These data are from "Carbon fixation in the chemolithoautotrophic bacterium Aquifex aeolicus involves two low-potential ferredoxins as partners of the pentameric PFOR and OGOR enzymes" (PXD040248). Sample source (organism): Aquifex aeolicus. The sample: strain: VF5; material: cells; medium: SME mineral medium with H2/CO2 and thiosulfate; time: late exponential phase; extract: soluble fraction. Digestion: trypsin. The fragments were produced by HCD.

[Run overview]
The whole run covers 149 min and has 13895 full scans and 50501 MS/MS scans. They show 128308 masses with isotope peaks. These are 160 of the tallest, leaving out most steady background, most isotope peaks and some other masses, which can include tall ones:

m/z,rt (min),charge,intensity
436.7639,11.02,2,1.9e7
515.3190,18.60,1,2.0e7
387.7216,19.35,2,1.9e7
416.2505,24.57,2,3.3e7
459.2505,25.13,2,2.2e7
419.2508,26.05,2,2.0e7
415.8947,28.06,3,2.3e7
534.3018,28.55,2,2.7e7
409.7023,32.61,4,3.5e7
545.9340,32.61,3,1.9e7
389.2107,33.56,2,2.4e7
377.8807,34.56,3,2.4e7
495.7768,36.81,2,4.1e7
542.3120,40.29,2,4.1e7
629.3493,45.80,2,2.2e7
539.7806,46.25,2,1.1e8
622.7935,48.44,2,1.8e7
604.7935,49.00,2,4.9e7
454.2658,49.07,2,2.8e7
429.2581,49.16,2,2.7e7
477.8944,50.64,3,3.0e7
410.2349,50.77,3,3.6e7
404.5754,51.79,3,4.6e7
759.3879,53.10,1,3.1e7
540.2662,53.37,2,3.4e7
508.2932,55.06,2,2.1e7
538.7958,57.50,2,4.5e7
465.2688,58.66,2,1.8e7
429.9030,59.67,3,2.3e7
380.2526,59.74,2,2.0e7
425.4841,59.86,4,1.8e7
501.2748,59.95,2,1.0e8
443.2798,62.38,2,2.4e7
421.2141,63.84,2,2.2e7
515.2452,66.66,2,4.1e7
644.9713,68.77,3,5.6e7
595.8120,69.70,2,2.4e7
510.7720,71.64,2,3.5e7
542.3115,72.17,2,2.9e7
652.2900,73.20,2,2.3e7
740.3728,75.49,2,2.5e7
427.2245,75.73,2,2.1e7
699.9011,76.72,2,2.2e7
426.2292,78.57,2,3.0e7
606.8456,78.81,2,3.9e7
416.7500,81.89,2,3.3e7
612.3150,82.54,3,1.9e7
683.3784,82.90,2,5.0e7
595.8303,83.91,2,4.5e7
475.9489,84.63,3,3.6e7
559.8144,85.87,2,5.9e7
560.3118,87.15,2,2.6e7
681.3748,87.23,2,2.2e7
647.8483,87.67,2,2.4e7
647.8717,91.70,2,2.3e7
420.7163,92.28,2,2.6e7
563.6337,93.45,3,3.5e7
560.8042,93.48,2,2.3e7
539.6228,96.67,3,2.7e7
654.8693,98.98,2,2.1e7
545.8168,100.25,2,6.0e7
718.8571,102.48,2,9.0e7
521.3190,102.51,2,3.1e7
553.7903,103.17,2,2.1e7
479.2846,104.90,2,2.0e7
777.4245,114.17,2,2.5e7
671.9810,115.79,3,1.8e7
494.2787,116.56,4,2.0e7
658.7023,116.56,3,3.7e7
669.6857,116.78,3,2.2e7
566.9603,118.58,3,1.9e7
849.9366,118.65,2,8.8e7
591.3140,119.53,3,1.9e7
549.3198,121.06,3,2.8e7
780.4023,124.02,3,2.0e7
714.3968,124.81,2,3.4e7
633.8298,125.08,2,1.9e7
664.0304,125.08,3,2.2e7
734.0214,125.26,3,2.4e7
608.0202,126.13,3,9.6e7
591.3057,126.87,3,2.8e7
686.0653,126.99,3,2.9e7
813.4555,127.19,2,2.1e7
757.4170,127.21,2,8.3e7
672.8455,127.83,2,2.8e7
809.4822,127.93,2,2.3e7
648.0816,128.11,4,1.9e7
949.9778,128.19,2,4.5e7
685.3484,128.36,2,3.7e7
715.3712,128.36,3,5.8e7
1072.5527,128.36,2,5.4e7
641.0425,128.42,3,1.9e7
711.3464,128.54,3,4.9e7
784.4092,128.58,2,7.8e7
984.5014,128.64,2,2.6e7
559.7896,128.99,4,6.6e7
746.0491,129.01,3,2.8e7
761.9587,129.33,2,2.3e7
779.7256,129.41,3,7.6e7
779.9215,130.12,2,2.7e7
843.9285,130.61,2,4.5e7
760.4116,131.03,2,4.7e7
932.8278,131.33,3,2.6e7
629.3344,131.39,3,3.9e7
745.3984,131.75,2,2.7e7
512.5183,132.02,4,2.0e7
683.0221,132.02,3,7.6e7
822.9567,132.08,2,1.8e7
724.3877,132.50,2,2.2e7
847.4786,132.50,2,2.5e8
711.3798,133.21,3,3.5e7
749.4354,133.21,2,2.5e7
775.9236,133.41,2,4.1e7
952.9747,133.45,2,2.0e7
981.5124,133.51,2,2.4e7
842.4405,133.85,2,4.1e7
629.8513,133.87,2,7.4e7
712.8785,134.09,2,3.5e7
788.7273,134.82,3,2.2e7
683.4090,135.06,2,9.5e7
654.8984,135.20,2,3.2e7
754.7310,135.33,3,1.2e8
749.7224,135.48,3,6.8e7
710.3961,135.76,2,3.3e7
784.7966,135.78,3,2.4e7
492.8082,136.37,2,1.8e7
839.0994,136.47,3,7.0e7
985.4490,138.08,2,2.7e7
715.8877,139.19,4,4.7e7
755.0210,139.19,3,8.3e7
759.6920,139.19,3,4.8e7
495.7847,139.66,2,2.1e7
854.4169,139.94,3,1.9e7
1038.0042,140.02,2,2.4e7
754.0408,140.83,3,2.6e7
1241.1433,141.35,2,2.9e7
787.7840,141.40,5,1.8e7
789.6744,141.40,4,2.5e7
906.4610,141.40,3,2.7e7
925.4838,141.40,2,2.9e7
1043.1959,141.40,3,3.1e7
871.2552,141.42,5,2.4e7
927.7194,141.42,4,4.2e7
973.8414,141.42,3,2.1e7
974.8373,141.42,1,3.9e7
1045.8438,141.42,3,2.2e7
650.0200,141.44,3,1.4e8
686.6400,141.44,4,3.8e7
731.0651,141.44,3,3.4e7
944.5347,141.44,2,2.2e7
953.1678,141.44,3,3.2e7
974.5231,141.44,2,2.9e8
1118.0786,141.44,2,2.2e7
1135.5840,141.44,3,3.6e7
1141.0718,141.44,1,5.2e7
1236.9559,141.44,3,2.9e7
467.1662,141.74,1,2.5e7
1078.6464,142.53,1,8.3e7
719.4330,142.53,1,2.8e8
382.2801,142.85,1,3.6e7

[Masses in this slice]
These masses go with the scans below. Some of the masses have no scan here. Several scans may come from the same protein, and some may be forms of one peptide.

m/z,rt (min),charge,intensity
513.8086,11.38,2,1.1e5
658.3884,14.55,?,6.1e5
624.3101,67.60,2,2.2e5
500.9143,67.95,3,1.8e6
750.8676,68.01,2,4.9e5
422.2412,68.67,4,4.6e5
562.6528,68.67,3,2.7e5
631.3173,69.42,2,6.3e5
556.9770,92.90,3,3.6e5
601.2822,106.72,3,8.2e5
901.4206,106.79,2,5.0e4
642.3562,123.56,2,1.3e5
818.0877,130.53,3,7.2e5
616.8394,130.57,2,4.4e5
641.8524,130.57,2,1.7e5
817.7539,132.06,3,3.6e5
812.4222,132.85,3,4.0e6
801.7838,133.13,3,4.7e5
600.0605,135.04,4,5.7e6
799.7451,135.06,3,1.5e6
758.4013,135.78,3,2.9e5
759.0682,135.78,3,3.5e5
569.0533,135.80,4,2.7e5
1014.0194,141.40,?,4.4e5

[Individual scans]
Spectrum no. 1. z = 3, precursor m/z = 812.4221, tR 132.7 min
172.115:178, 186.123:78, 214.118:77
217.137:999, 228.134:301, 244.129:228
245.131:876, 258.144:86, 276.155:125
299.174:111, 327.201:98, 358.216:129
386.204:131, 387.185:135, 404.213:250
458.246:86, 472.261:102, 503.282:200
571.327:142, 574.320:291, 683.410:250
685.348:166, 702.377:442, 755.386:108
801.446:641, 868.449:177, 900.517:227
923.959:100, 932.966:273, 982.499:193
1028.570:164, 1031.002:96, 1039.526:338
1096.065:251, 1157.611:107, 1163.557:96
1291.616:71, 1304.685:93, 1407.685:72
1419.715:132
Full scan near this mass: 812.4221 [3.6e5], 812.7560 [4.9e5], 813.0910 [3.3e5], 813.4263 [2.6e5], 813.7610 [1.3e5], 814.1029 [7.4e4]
Labelled peaks: {"276.16": "y2 +EK", "404.21": "y3 +Q", "503.28": "y4 +V", "574.32": "y5 +A", "702.38": "y6 +Q", "801.45": "y7 +V", "900.52": "y8 +V", "1028.57": "y9 +Q", "1157.61": "y10 +E", "1304.69": "y11 +F", "1419.72": "y12 +D", "868.45": "y15^2 +STK", "932.97": "y16^2 +E", "982.50": "y17^2 +V", "1039.53": "y18^2 +N", "1096.07": "y19^2 +I", "245.13": "b2 +ML", "358.22": "b3 +I", "472.26": "b4 +N", "571.33": "b5 +V", "1407.69": "b12", "258.14": "y2-H2O", "386.20": "y3-H2O", "387.19": "y3-NH3", "685.35": "y6-NH3", "923.96": "y16-H2O^2", "1031.00": "y18-NH3^2", "217.14": "a2", "186.12": "int NV-CO", "214.12": "int NV", "228.13": "int IN", "244.13": "int KD", "299.17": "int VQA", "327.20": "int INV"}
Shortlist: {"MLINVESTKDFEQVVQAVQEK": "99%"}
Source protein: DUF302 domain-containing protein (aq_598, O66857)

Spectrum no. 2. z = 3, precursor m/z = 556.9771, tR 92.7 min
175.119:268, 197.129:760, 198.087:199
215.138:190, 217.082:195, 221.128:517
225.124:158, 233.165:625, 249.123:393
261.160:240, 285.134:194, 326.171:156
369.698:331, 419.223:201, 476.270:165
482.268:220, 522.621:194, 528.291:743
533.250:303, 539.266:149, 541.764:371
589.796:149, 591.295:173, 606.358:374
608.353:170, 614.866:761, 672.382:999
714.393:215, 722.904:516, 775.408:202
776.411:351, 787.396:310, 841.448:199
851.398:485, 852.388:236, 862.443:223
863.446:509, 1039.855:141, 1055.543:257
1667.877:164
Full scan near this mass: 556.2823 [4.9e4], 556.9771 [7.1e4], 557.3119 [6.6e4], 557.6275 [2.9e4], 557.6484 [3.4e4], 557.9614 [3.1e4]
Labelled peaks: {"614.87": "y10^2", "672.38": "y11^2 +D", "722.90": "y12^2 +T", "482.27": "y12^3", "225.12": "b2 +[Gln->pyro-Glu]-QI", "326.17": "b3 +T", "606.36": "y10-NH3^2", "714.39": "y12-NH3^2", "197.13": "a2"}
Shortlist: {"[Gln->pyro-Glu]-QITDENQIKELVKK": "60%"}
Source protein: Aspartyl/glutamyl-tRNA(Asn/Gln) amidotransferase subunit B (gatB, O66766), if the peptide is right

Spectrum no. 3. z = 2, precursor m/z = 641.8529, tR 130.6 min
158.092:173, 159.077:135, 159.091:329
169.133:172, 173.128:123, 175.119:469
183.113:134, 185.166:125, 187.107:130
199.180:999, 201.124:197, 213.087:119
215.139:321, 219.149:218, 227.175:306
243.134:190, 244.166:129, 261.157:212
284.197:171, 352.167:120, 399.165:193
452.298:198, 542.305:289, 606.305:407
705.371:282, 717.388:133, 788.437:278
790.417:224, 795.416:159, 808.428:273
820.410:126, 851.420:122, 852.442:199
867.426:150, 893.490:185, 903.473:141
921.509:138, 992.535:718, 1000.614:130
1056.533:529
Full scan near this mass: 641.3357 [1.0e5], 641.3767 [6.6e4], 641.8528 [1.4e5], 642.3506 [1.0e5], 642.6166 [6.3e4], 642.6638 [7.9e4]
Labelled peaks: {"175.12": "y1 +R", "606.31": "y5", "705.37": "y6 +V", "852.44": "y7 +F", "1056.53": "y9 +GF", "227.18": "b2 +LI", "284.20": "b3 +G", "158.09": "y1-NH3", "542.31": "y5-CH4SO", "788.44": "y7-CH4SO", "992.54": "y9-CH4SO", "199.18": "a2", "352.17": "int GFF"}
Shortlist: {"LIGFFVGQVM[Oxidation]R": "99%"}
Source protein: Aspartyl/glutamyl-tRNA(Asn/Gln) amidotransferase subunit B (gatB, O66766)

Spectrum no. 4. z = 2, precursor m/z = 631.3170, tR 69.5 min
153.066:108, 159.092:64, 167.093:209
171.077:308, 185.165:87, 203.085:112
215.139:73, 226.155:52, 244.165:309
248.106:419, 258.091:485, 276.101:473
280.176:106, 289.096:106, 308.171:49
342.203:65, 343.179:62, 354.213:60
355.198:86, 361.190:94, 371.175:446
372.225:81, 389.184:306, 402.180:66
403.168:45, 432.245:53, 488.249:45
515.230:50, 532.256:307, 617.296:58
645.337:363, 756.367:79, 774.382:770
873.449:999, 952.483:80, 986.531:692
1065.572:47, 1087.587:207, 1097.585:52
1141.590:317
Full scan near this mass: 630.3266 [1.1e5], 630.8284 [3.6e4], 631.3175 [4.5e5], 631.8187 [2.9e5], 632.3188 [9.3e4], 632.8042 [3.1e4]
Labelled peaks: {"244.17": "y2 +PK", "372.23": "y3 +Q", "532.26": "y4 +C[Carbamidomethyl]", "645.34": "y5 +I", "774.38": "y6 +E", "873.45": "y7 +V", "986.53": "y8 +I", "1087.59": "y9 +T", "276.10": "b2 +C[Propionamide]T", "389.18": "b3 +I", "488.25": "b4 +V", "617.30": "b5 +E", "226.16": "y2-H2O", "354.21": "y3-H2O", "355.20": "y3-NH3", "515.23": "y4-NH3", "756.37": "y6-H2O", "258.09": "b2-H2O", "371.18": "b3-H2O", "248.11": "a2", "361.19": "a3", "215.14": "int TI", "289.10": "int C[Carbamidomethyl]Q", "342.20": "int IVE", "402.18": "int IC[Carbamidomethyl]Q"}
Shortlist: {"C[Propionamide]TIVEIC[Carbamidomethyl]QPK": "90%"}
Source protein: DUF302 domain-containing protein (aq_598, O66857)

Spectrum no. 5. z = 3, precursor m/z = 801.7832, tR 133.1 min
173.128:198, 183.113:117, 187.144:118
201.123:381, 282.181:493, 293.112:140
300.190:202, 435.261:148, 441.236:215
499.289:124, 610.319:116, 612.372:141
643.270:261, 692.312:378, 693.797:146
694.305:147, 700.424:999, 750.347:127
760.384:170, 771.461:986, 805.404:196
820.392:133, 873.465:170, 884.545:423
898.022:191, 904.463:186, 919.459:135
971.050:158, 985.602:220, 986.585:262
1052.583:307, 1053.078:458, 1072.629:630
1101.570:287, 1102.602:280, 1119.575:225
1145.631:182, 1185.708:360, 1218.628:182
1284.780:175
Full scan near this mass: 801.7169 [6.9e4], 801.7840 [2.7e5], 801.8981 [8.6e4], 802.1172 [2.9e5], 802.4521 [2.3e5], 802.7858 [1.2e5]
Labelled peaks: {"187.14": "y3^2 +LLK", "700.42": "y6 +PTE", "771.46": "y7 +A", "884.55": "y8 +I", "985.60": "y9 +T", "1072.63": "y10 +S", "1185.71": "y11 +L", "1284.78": "y12 +V", "971.05": "y18^2", "1052.58": "y19^2 +Y", "1145.63": "y21^2 +SV", "201.12": "b2 +IS", "300.19": "b3 +V", "1119.58": "b10", "1218.63": "b11 +V", "898.02": "y17-NH3^2", "183.11": "b2-H2O", "282.18": "b3-H2O", "173.13": "a2", "293.11": "int YE", "441.24": "int PTEL", "1053.08": "y19^2 M+1"}
Shortlist: {"ISVYEQDGKVVLSTIAPTELLK": "99%"}
Source protein: DUF302 domain-containing protein (aq_598, O66857)

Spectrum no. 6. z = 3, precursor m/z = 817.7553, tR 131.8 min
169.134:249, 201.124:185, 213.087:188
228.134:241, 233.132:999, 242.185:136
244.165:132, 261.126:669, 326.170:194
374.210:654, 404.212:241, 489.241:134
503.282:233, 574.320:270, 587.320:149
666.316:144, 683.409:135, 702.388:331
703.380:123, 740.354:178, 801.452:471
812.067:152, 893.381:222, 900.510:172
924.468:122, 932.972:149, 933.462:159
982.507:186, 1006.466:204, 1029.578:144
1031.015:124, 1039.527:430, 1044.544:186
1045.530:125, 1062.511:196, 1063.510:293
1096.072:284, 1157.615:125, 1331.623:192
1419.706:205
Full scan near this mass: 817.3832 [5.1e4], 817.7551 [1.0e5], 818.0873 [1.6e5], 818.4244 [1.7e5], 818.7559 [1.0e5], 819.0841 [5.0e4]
Compared with scan 1, this peptide measures about 16.00 Da heavier. Recurring here: that scan's y7, y8, y10, y12, y16^2, y17^2, y18^2 and y19^2. Moved by the same mass: that scan's b2 to 261.13, b3 to 374.21, b5 to 587.32.
Labelled peaks: {"404.21": "y3 +QEK", "503.28": "y4 +V", "574.32": "y5 +A", "702.39": "y6 +Q", "801.45": "y7 +V", "900.51": "y8 +V", "1157.62": "y10 +EQ", "1419.71": "y12 +DF", "932.97": "y16^2", "982.51": "y17^2 +V", "1039.53": "y18^2 +N", "1096.07": "y19^2 +I", "261.13": "b2 +M[Oxidation]L", "374.21": "b3 +I", "587.32": "b5 +NV", "924.47": "y16-NH3^2", "1031.02": "y18-NH3^2", "233.13": "a2", "812.07": "prec-NH3^3", "228.13": "int IN"}
Shortlist: {"M[Oxidation]LINVESTKDFEQVVQAVQEK": "99%"}
Source protein: DUF302 domain-containing protein (aq_598, O66857)

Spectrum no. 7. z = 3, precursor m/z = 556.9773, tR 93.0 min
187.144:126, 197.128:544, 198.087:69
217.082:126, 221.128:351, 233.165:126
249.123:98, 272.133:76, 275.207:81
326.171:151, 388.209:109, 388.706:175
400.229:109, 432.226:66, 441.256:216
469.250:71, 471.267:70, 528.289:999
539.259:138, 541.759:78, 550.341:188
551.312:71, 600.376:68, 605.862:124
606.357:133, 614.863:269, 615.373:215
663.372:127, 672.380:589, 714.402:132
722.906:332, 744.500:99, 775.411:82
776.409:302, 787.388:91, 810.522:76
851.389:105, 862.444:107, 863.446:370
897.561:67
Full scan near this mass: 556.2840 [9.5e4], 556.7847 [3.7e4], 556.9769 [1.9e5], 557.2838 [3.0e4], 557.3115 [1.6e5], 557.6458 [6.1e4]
Labelled peaks: {"275.21": "y2 +KK", "744.50": "y6", "550.34": "y9^2 +NQI", "614.86": "y10^2 +E", "672.38": "y11^2 +D", "722.91": "y12^2 +T", "326.17": "b3 +[Gln->pyro-Glu]-QIT", "605.86": "y10-H2O^2", "606.36": "y10-NH3^2", "663.37": "y11-H2O^2", "714.40": "y12-NH3^2", "197.13": "a2", "551.31": "prec-NH3^3"}
Shortlist: {"[Gln->pyro-Glu]-QITDENQIKELVKK": "90%"}
Source protein: Aspartyl/glutamyl-tRNA(Asn/Gln) amidotransferase subunit B (gatB, O66766)

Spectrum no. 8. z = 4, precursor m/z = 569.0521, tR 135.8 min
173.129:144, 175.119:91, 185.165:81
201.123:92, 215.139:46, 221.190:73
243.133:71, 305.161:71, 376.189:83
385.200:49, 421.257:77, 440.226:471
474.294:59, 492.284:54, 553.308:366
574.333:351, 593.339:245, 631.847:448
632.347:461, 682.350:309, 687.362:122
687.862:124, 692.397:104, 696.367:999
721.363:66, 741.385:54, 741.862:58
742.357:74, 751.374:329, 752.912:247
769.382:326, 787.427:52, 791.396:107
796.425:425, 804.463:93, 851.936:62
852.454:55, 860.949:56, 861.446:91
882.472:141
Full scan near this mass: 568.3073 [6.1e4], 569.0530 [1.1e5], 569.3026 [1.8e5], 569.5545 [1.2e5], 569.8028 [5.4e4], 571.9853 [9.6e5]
Labelled peaks: {"175.12": "y1 +R", "421.26": "y3 +VF", "593.34": "y5 +TA", "474.29": "y8^2 +RVV", "574.33": "y10^2 +AE", "631.85": "y11^2 +D", "696.37": "y12^2 +E", "752.91": "y13^2 +L", "796.43": "y14^2 +S", "860.95": "y15^2 +E", "440.23": "b4", "553.31": "b5 +I", "682.35": "b6 +E", "769.38": "b7 +S", "385.20": "b7^2", "882.47": "b8 +L", "741.86": "b13^2", "791.40": "b14^2 +V", "305.16": "y2-NH3", "687.36": "y12-H2O^2", "687.86": "y12-NH3^2", "787.43": "y14-H2O^2", "851.94": "y15-H2O^2", "751.37": "b7-H2O", "376.19": "b7-H2O^2", "741.39": "a7", "173.13": "int SL-CO", "201.12": "int SL", "215.14": "int IE-CO", "243.13": "int IE", "632.35": "y11^2 M+1", "742.36": "b13^2 M+1", "861.45": "y15^2 M+1"}
Shortlist: {"RPADIESLEDAERVVTAVFR": "99%"}
Source protein: DUF2267 domain-containing protein (aq_888, O67038)

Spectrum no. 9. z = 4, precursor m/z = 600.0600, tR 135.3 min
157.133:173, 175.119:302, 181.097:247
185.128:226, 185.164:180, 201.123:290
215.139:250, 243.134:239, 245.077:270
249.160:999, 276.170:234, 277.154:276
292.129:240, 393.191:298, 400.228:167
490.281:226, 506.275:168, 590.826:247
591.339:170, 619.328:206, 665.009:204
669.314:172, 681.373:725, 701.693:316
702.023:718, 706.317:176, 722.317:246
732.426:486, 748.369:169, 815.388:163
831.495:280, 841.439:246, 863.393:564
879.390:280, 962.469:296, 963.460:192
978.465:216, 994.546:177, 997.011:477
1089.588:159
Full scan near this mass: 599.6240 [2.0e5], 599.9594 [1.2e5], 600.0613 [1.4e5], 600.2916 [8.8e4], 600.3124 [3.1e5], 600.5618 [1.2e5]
Labelled peaks: {"732.43": "y6", "831.50": "y7 +V", "1089.59": "y9 +EE", "997.01": "y17^2", "665.01": "y17^3", "277.15": "b2 +LY", "978.47": "b8-NH3", "249.16": "a2"}
Shortlist: {"LYQADEFKELAEEVENTIKK": "90%"}
Source protein: DUF302 domain-containing protein (aq_598, O66857)

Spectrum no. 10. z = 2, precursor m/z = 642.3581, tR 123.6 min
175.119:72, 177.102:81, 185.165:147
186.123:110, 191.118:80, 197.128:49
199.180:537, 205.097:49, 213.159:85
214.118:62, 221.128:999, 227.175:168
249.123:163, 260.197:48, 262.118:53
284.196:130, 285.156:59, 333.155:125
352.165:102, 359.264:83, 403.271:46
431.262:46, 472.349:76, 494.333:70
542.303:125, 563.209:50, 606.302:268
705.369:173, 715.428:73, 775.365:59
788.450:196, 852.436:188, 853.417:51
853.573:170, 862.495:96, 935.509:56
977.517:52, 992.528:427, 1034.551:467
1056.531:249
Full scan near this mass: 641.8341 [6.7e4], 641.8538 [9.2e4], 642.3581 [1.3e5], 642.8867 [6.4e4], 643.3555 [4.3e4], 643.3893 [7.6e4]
Labelled peaks: {"175.12": "y1 +R", "606.30": "y5", "705.37": "y6 +V", "852.44": "y7 +F", "1056.53": "y9 +GF", "227.18": "b2 +LI", "284.20": "b3 +G", "431.26": "b4 +F", "862.50": "b8", "542.30": "y5-CH4SO", "935.51": "y8-CH4SO", "992.53": "y9-CH4SO", "199.18": "a2", "403.27": "a4", "285.16": "int VGQ", "352.17": "int GFF"}
Shortlist: {"LIGFFVGQVM[Oxidation]R at M+1": "90%"}
Source protein: Aspartyl/glutamyl-tRNA(Asn/Gln) amidotransferase subunit B (gatB, O66766)

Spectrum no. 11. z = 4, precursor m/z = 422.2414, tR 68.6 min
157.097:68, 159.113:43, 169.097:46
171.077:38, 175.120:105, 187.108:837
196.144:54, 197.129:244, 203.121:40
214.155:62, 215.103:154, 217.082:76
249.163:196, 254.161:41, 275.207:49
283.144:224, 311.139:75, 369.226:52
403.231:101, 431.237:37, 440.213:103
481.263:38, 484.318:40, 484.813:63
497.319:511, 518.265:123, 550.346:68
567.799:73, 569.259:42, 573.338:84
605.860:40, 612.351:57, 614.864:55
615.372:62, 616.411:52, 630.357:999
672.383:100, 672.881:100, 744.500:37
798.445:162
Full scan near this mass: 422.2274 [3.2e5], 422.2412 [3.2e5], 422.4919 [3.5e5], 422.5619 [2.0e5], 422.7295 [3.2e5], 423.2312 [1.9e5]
Compared with scan 7, this peptide measures about 17.03 Da heavier. Recurring here: scan 7's y2, y6, y9^2, y10^2 and y11^2.
Labelled peaks: {"275.21": "y2 +KK", "616.41": "y5 +ELV", "744.50": "y6 +K", "550.35": "y9^2 +NQI", "614.86": "y10^2 +E", "672.38": "y11^2 +D", "484.32": "y8-H2O^2", "484.81": "y8-NH3^2", "605.86": "y10-H2O^2", "440.21": "b4-H2O", "569.26": "b5-H2O", "214.16": "a2", "672.88": "y11^2 M+1"}
Shortlist: {"QITDENQIKELVKK": "90%"}
Source protein: Aspartyl/glutamyl-tRNA(Asn/Gln) amidotransferase subunit B (gatB, O66766)

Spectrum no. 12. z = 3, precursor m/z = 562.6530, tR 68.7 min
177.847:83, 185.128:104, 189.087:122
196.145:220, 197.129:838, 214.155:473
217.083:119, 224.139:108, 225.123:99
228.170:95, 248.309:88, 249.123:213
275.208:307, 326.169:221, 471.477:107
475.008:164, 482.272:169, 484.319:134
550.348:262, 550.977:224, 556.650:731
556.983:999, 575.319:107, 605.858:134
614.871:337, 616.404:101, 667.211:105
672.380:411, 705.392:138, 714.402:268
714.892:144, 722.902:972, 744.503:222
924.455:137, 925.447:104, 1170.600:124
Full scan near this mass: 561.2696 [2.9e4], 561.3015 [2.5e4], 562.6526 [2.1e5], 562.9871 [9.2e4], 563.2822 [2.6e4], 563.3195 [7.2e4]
Same neutral mass as scan 11, at another charge and at about the same time. The peaks in common include that scan's y2, y5, y6, y9^2, y10^2 and y11^2.
Labelled peaks: {"275.21": "y2 +KK", "616.40": "y5 +ELV", "744.50": "y6 +K", "550.35": "y9^2 +NQI", "614.87": "y10^2 +E", "672.38": "y11^2 +D", "722.90": "y12^2 +T", "482.27": "y12^3", "484.32": "y8-H2O^2", "605.86": "y10-H2O^2", "714.40": "y12-NH3^2", "224.14": "b2-H2O", "225.12": "b2-NH3", "326.17": "b3-NH3", "924.46": "b8-H2O", "214.16": "a2", "556.65": "prec-H2O^3", "556.98": "prec-NH3^3", "189.09": "int TD-CO", "217.08": "int TD", "228.17": "int VK"}
Shortlist: {"QITDENQIKELVKK": "99%"}
Source protein: Aspartyl/glutamyl-tRNA(Asn/Gln) amidotransferase subunit B (gatB, O66766)

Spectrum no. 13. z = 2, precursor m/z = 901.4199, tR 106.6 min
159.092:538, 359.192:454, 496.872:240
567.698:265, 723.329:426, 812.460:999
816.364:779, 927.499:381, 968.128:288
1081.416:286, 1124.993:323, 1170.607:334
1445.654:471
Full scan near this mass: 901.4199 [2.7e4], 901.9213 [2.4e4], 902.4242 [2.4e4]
Labelled peaks: {"359.19": "y3 +PDK", "812.46": "y7", "927.50": "y8 +D", "1170.61": "y10 +GW", "1445.65": "y12 +C[Carbamidomethyl]D", "723.33": "y12^2", "816.36": "y13^2 +W", "159.09": "imm W"}
Shortlist: {"AVWC[Carbamidomethyl]DGWDPTRVPDK": "90%"}
Source protein: DUF2267 domain-containing protein (aq_888, O67038)

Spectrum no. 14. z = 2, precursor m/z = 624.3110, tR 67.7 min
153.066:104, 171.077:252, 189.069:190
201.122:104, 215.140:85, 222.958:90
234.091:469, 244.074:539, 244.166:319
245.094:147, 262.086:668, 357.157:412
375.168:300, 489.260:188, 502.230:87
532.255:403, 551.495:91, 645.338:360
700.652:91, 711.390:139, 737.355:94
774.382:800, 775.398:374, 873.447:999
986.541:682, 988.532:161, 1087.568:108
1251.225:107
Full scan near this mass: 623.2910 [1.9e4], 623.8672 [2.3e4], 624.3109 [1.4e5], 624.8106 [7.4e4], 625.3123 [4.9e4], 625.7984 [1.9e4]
Compared with scan 4, this peptide measures about 14.01 Da lighter. Shared peaks include scan 4's y2, y4, y5, y6, y7 and y8. Moved by the same mass: scan 4's b2 to 262.09, b3 to 375.17.
Labelled peaks: {"244.17": "y2 +PK", "532.26": "y4 +C[Carbamidomethyl]Q", "645.34": "y5 +I", "774.38": "y6 +E", "873.45": "y7 +V", "986.54": "y8 +I", "262.09": "b2 +C[Carbamidomethyl]T", "375.17": "b3 +I", "244.07": "b2-H2O", "357.16": "b3-H2O", "234.09": "a2", "215.14": "int TI", "502.23": "int VEIC[Carbamidomethyl]"}
Shortlist: {"C[Carbamidomethyl]TIVEIC[Carbamidomethyl]QPK": "99%"}
Source protein: DUF302 domain-containing protein (aq_598, O66857)

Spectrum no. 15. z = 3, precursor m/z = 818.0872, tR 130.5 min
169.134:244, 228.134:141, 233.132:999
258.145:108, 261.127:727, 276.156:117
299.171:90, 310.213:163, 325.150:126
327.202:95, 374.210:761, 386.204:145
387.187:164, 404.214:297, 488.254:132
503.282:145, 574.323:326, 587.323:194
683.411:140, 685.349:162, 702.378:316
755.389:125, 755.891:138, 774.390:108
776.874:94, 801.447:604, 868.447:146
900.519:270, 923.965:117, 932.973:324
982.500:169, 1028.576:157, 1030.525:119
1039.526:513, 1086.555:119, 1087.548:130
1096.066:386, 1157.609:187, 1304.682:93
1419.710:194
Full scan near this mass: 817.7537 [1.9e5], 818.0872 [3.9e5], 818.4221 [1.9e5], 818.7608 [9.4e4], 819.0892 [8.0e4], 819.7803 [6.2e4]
Labelled peaks: {"276.16": "y2 +EK", "404.21": "y3 +Q", "503.28": "y4 +V", "574.32": "y5 +A", "702.38": "y6 +Q", "801.45": "y7 +V", "900.52": "y8 +V", "1028.58": "y9 +Q", "1157.61": "y10 +E", "1304.68": "y11 +F", "1419.71": "y12 +D", "868.45": "y15^2 +STK", "932.97": "y16^2 +E", "982.50": "y17^2 +V", "1039.53": "y18^2 +N", "1096.07": "y19^2 +I", "261.13": "b2 +M[Oxidation]L", "374.21": "b3 +I", "488.25": "b4 +N", "587.32": "b5 +V", "258.15": "y2-H2O", "386.20": "y3-H2O", "387.19": "y3-NH3", "685.35": "y6-NH3", "923.97": "y16-H2O^2", "1030.53": "y18-H2O^2", "1087.55": "y19-NH3^2", "310.21": "b3-CH4SO", "233.13": "a2", "228.13": "int IN", "299.17": "int VQA", "327.20": "int INV"}
Shortlist: {"M[Oxidation]LINVESTKDFEQVVQAVQEK at M+1": "99%"}
Source protein: DUF302 domain-containing protein (aq_598, O66857)

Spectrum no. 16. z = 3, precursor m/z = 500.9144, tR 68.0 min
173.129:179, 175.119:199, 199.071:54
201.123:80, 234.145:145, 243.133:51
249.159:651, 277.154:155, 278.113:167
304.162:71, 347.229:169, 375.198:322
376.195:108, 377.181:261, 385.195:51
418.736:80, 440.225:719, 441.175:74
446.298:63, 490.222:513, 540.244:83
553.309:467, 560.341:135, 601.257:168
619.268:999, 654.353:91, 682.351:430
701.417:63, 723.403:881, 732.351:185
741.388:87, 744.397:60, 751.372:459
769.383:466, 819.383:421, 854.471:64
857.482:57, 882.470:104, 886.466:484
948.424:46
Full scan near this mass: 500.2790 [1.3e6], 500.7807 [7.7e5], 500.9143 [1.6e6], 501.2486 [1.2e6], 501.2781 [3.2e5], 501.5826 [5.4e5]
Relative to scan 8, the neutral mass is about 772.46 Da lighter. The peaks in common include that scan's b4, b5, b6, b7, b7^2, b8 and y1.
Labelled peaks: {"175.12": "y1 +R", "304.16": "y2 +E", "375.20": "y3 +A", "490.22": "y4 +D", "619.27": "y5 +E", "732.35": "y6 +L", "819.38": "y7 +S", "948.42": "y8 +E", "440.23": "b4", "553.31": "b5 +I", "682.35": "b6 +E", "769.38": "b7 +S", "385.20": "b7^2", "882.47": "b8 +L", "601.26": "y5-H2O", "751.37": "b7-H2O", "654.35": "a6", "741.39": "a7", "854.47": "a8", "173.13": "int SL-CO", "201.12": "int SL", "243.13": "int IE"}
Shortlist: {"RPADIESLEDAER": "99%"}
Source protein: DUF2267 domain-containing protein (aq_888, O67038)

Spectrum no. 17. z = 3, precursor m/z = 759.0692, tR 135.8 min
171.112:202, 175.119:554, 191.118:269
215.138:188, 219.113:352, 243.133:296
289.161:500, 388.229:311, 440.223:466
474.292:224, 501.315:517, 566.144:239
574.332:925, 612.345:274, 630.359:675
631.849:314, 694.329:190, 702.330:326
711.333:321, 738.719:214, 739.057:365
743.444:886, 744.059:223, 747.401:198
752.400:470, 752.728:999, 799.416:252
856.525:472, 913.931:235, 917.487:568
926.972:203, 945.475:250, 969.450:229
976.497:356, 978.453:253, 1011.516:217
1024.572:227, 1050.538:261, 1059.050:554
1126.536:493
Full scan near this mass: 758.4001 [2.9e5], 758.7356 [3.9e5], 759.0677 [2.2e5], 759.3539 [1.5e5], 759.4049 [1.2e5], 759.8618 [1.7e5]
Labelled peaks: {"175.12": "y1 +R", "474.29": "y8^2", "574.33": "y10^2 +AE", "631.85": "y11^2 +D", "917.49": "y16^2", "1059.05": "y19^2 +PAD", "440.22": "b4", "1011.52": "b9", "1126.54": "b10 +D", "926.97": "b17^2", "976.50": "b18^2 +V", "1050.54": "y19-NH3^2", "752.40": "prec-H2O^3", "752.73": "prec-NH3^3", "171.11": "int AV", "215.14": "int IE-CO", "243.13": "int IE"}
Shortlist: {"RPADIESLEDAERVVTAVFR at M+2": "90%"}
Source protein: DUF2267 domain-containing protein (aq_888, O67038)

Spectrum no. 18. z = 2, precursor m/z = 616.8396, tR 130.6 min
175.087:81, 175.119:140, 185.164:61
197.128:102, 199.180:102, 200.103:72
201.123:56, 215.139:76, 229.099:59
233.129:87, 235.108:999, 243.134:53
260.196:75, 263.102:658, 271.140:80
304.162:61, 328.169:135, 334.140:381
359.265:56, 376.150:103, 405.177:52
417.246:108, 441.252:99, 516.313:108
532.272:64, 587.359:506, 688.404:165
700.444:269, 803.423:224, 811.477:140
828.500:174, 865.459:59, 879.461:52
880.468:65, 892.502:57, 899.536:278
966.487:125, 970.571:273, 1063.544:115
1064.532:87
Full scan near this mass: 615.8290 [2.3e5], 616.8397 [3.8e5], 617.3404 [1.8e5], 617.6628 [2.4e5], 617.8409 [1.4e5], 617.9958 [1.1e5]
Labelled peaks: {"260.20": "y2 +LK", "359.27": "y3 +V", "587.36": "y5 +PM", "700.44": "y6 +L", "828.50": "y7 +Q", "899.54": "y8 +A", "970.57": "y9 +A", "263.10": "b2 +DF", "334.14": "b3 +A", "405.18": "b4 +A", "811.48": "y7-NH3", "235.11": "a2", "200.10": "int AQ", "229.10": "int PM", "271.14": "int AAQ", "328.17": "int PMV", "441.25": "int LPMV"}
Shortlist: {"DFAAQLPMVLK": "99%"}
Source protein: DUF2267 domain-containing protein (aq_888, O67038)

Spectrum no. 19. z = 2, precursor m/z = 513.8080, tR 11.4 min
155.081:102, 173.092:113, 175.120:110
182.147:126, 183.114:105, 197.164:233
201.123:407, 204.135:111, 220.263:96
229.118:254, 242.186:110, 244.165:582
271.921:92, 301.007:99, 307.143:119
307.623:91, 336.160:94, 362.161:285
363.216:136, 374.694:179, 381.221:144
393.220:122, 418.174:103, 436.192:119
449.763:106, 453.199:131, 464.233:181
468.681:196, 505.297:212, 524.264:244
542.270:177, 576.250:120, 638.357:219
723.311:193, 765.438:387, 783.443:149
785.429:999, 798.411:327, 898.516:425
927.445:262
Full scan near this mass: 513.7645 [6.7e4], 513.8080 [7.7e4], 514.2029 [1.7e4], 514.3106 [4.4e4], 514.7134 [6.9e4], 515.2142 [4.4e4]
Labelled peaks: {"244.17": "y2 +PK", "381.22": "y3 +H", "638.36": "y5 +EK", "785.43": "y6 +F", "393.22": "y6^2", "898.52": "y7 +I", "449.76": "y7^2", "242.19": "b2 +KI", "783.44": "b6", "363.22": "y3-H2O", "765.44": "b6-H2O", "505.30": "prec-NH3^2", "542.27": "int FEKH"}
Shortlist: {"KIFEKHPK": "99%"}
Source protein: Aspartyl/glutamyl-tRNA(Asn/Gln) amidotransferase subunit B (gatB, O66766)

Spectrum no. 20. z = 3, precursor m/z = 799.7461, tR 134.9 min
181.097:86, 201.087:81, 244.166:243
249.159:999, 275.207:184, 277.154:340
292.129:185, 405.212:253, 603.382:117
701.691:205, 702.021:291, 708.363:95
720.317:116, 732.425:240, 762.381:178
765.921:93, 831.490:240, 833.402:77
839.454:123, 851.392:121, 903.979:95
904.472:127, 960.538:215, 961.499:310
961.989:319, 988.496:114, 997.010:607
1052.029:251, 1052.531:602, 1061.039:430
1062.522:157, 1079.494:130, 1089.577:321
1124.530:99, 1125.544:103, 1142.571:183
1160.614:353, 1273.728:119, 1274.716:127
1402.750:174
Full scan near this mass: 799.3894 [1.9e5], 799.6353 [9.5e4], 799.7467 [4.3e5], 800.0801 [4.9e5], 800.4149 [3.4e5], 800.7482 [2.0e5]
The same neutral mass as scan 9, at another charge and at about the same time. The peaks in common include that scan's b2, y6, y7, y9 and y17^2.
Labelled peaks: {"275.21": "y2 +KK", "603.38": "y5 +NTI", "732.43": "y6 +E", "831.49": "y7 +V", "960.54": "y8 +E", "1089.58": "y9 +E", "1160.61": "y10 +A", "1402.75": "y12 +EL", "765.92": "y13^2 +K", "839.45": "y14^2 +F", "903.98": "y15^2 +E", "961.50": "y16^2 +D", "997.01": "y17^2 +A", "1061.04": "y18^2 +Q", "1142.57": "y19^2 +Y", "277.15": "b2 +LY", "405.21": "b3 +Q", "720.32": "b6 +ADE", "1124.53": "b9 +FKE", "833.40": "b14^2", "988.50": "y17-NH3^2", "1052.03": "y18-H2O^2", "1052.53": "y18-NH3^2", "249.16": "a2", "201.09": "int AE", "292.13": "int YQ"}
Shortlist: {"LYQADEFKELAEEVENTIKK": "99%"}
Source protein: DUF302 domain-containing protein (aq_598, O66857)

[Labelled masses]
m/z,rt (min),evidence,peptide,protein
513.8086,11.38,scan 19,KIFEKHPK,gatB
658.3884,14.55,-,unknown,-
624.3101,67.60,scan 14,C[Carbamidomethyl]TIVEIC[Carbamidomethyl]QPK,DUF302 domain-containing protein (O66857)
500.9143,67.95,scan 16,RPADIESLEDAER,DUF2267 domain-containing protein (O67038)
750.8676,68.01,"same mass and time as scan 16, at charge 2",RPADIESLEDAER,DUF2267 domain-containing protein (O67038)
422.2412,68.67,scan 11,QITDENQIKELVKK,gatB
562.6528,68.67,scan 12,QITDENQIKELVKK,gatB
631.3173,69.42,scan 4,C[Propionamide]TIVEIC[Carbamidomethyl]QPK,DUF302 domain-containing protein (O66857)
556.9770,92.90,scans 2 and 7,[Gln->pyro-Glu]-QITDENQIKELVKK,gatB
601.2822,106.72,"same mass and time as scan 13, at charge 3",AVWC[Carbamidomethyl]DGWDPTRVPDK,DUF2267 domain-containing protein (O67038)
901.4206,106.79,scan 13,AVWC[Carbamidomethyl]DGWDPTRVPDK,DUF2267 domain-containing protein (O67038)
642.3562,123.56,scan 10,LIGFFVGQVM[Oxidation]R at M+1,gatB
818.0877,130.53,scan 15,M[Oxidation]LINVESTKDFEQVVQAVQEK at M+1,DUF302 domain-containing protein (O66857)
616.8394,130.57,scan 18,DFAAQLPMVLK,DUF2267 domain-containing protein (O67038)
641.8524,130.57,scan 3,LIGFFVGQVM[Oxidation]R,gatB
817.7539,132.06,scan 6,M[Oxidation]LINVESTKDFEQVVQAVQEK,DUF302 domain-containing protein (O66857)
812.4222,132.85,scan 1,MLINVESTKDFEQVVQAVQEK,DUF302 domain-containing protein (O66857)
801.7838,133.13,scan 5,ISVYEQDGKVVLSTIAPTELLK,DUF302 domain-containing protein (O66857)
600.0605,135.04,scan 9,LYQADEFKELAEEVENTIKK,DUF302 domain-containing protein (O66857)
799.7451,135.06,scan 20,LYQADEFKELAEEVENTIKK,DUF302 domain-containing protein (O66857)
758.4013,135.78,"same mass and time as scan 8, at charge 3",RPADIESLEDAERVVTAVFR,DUF2267 domain-containing protein (O67038)
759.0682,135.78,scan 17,RPADIESLEDAERVVTAVFR at M+2,DUF2267 domain-containing protein (O67038)
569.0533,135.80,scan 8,RPADIESLEDAERVVTAVFR,DUF2267 domain-containing protein (O67038)
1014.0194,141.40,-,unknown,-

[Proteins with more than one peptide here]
- Scans 1, 4, 5, 6, 9, 14, 15 and 20: 4 peptides of DUF302 domain-containing protein (aq_598, O66857). These scans cover residues 4-24, 53-62 and 82-123 of its 130 residues.
- Scans 3, 7, 10, 11, 12 and 19: 3 peptides of Aspartyl/glutamyl-tRNA(Asn/Gln) amidotransferase subunit B (gatB, O66766). These scans cover residues 414-434 and 446-456 of its 478 residues. Scan 2 may belong here too.
- Scans 8, 13, 16, 17 and 18: 4 peptides of DUF2267 domain-containing protein (aq_888, O67038). These scans cover residues 55-80 and 100-119 of its 148 residues.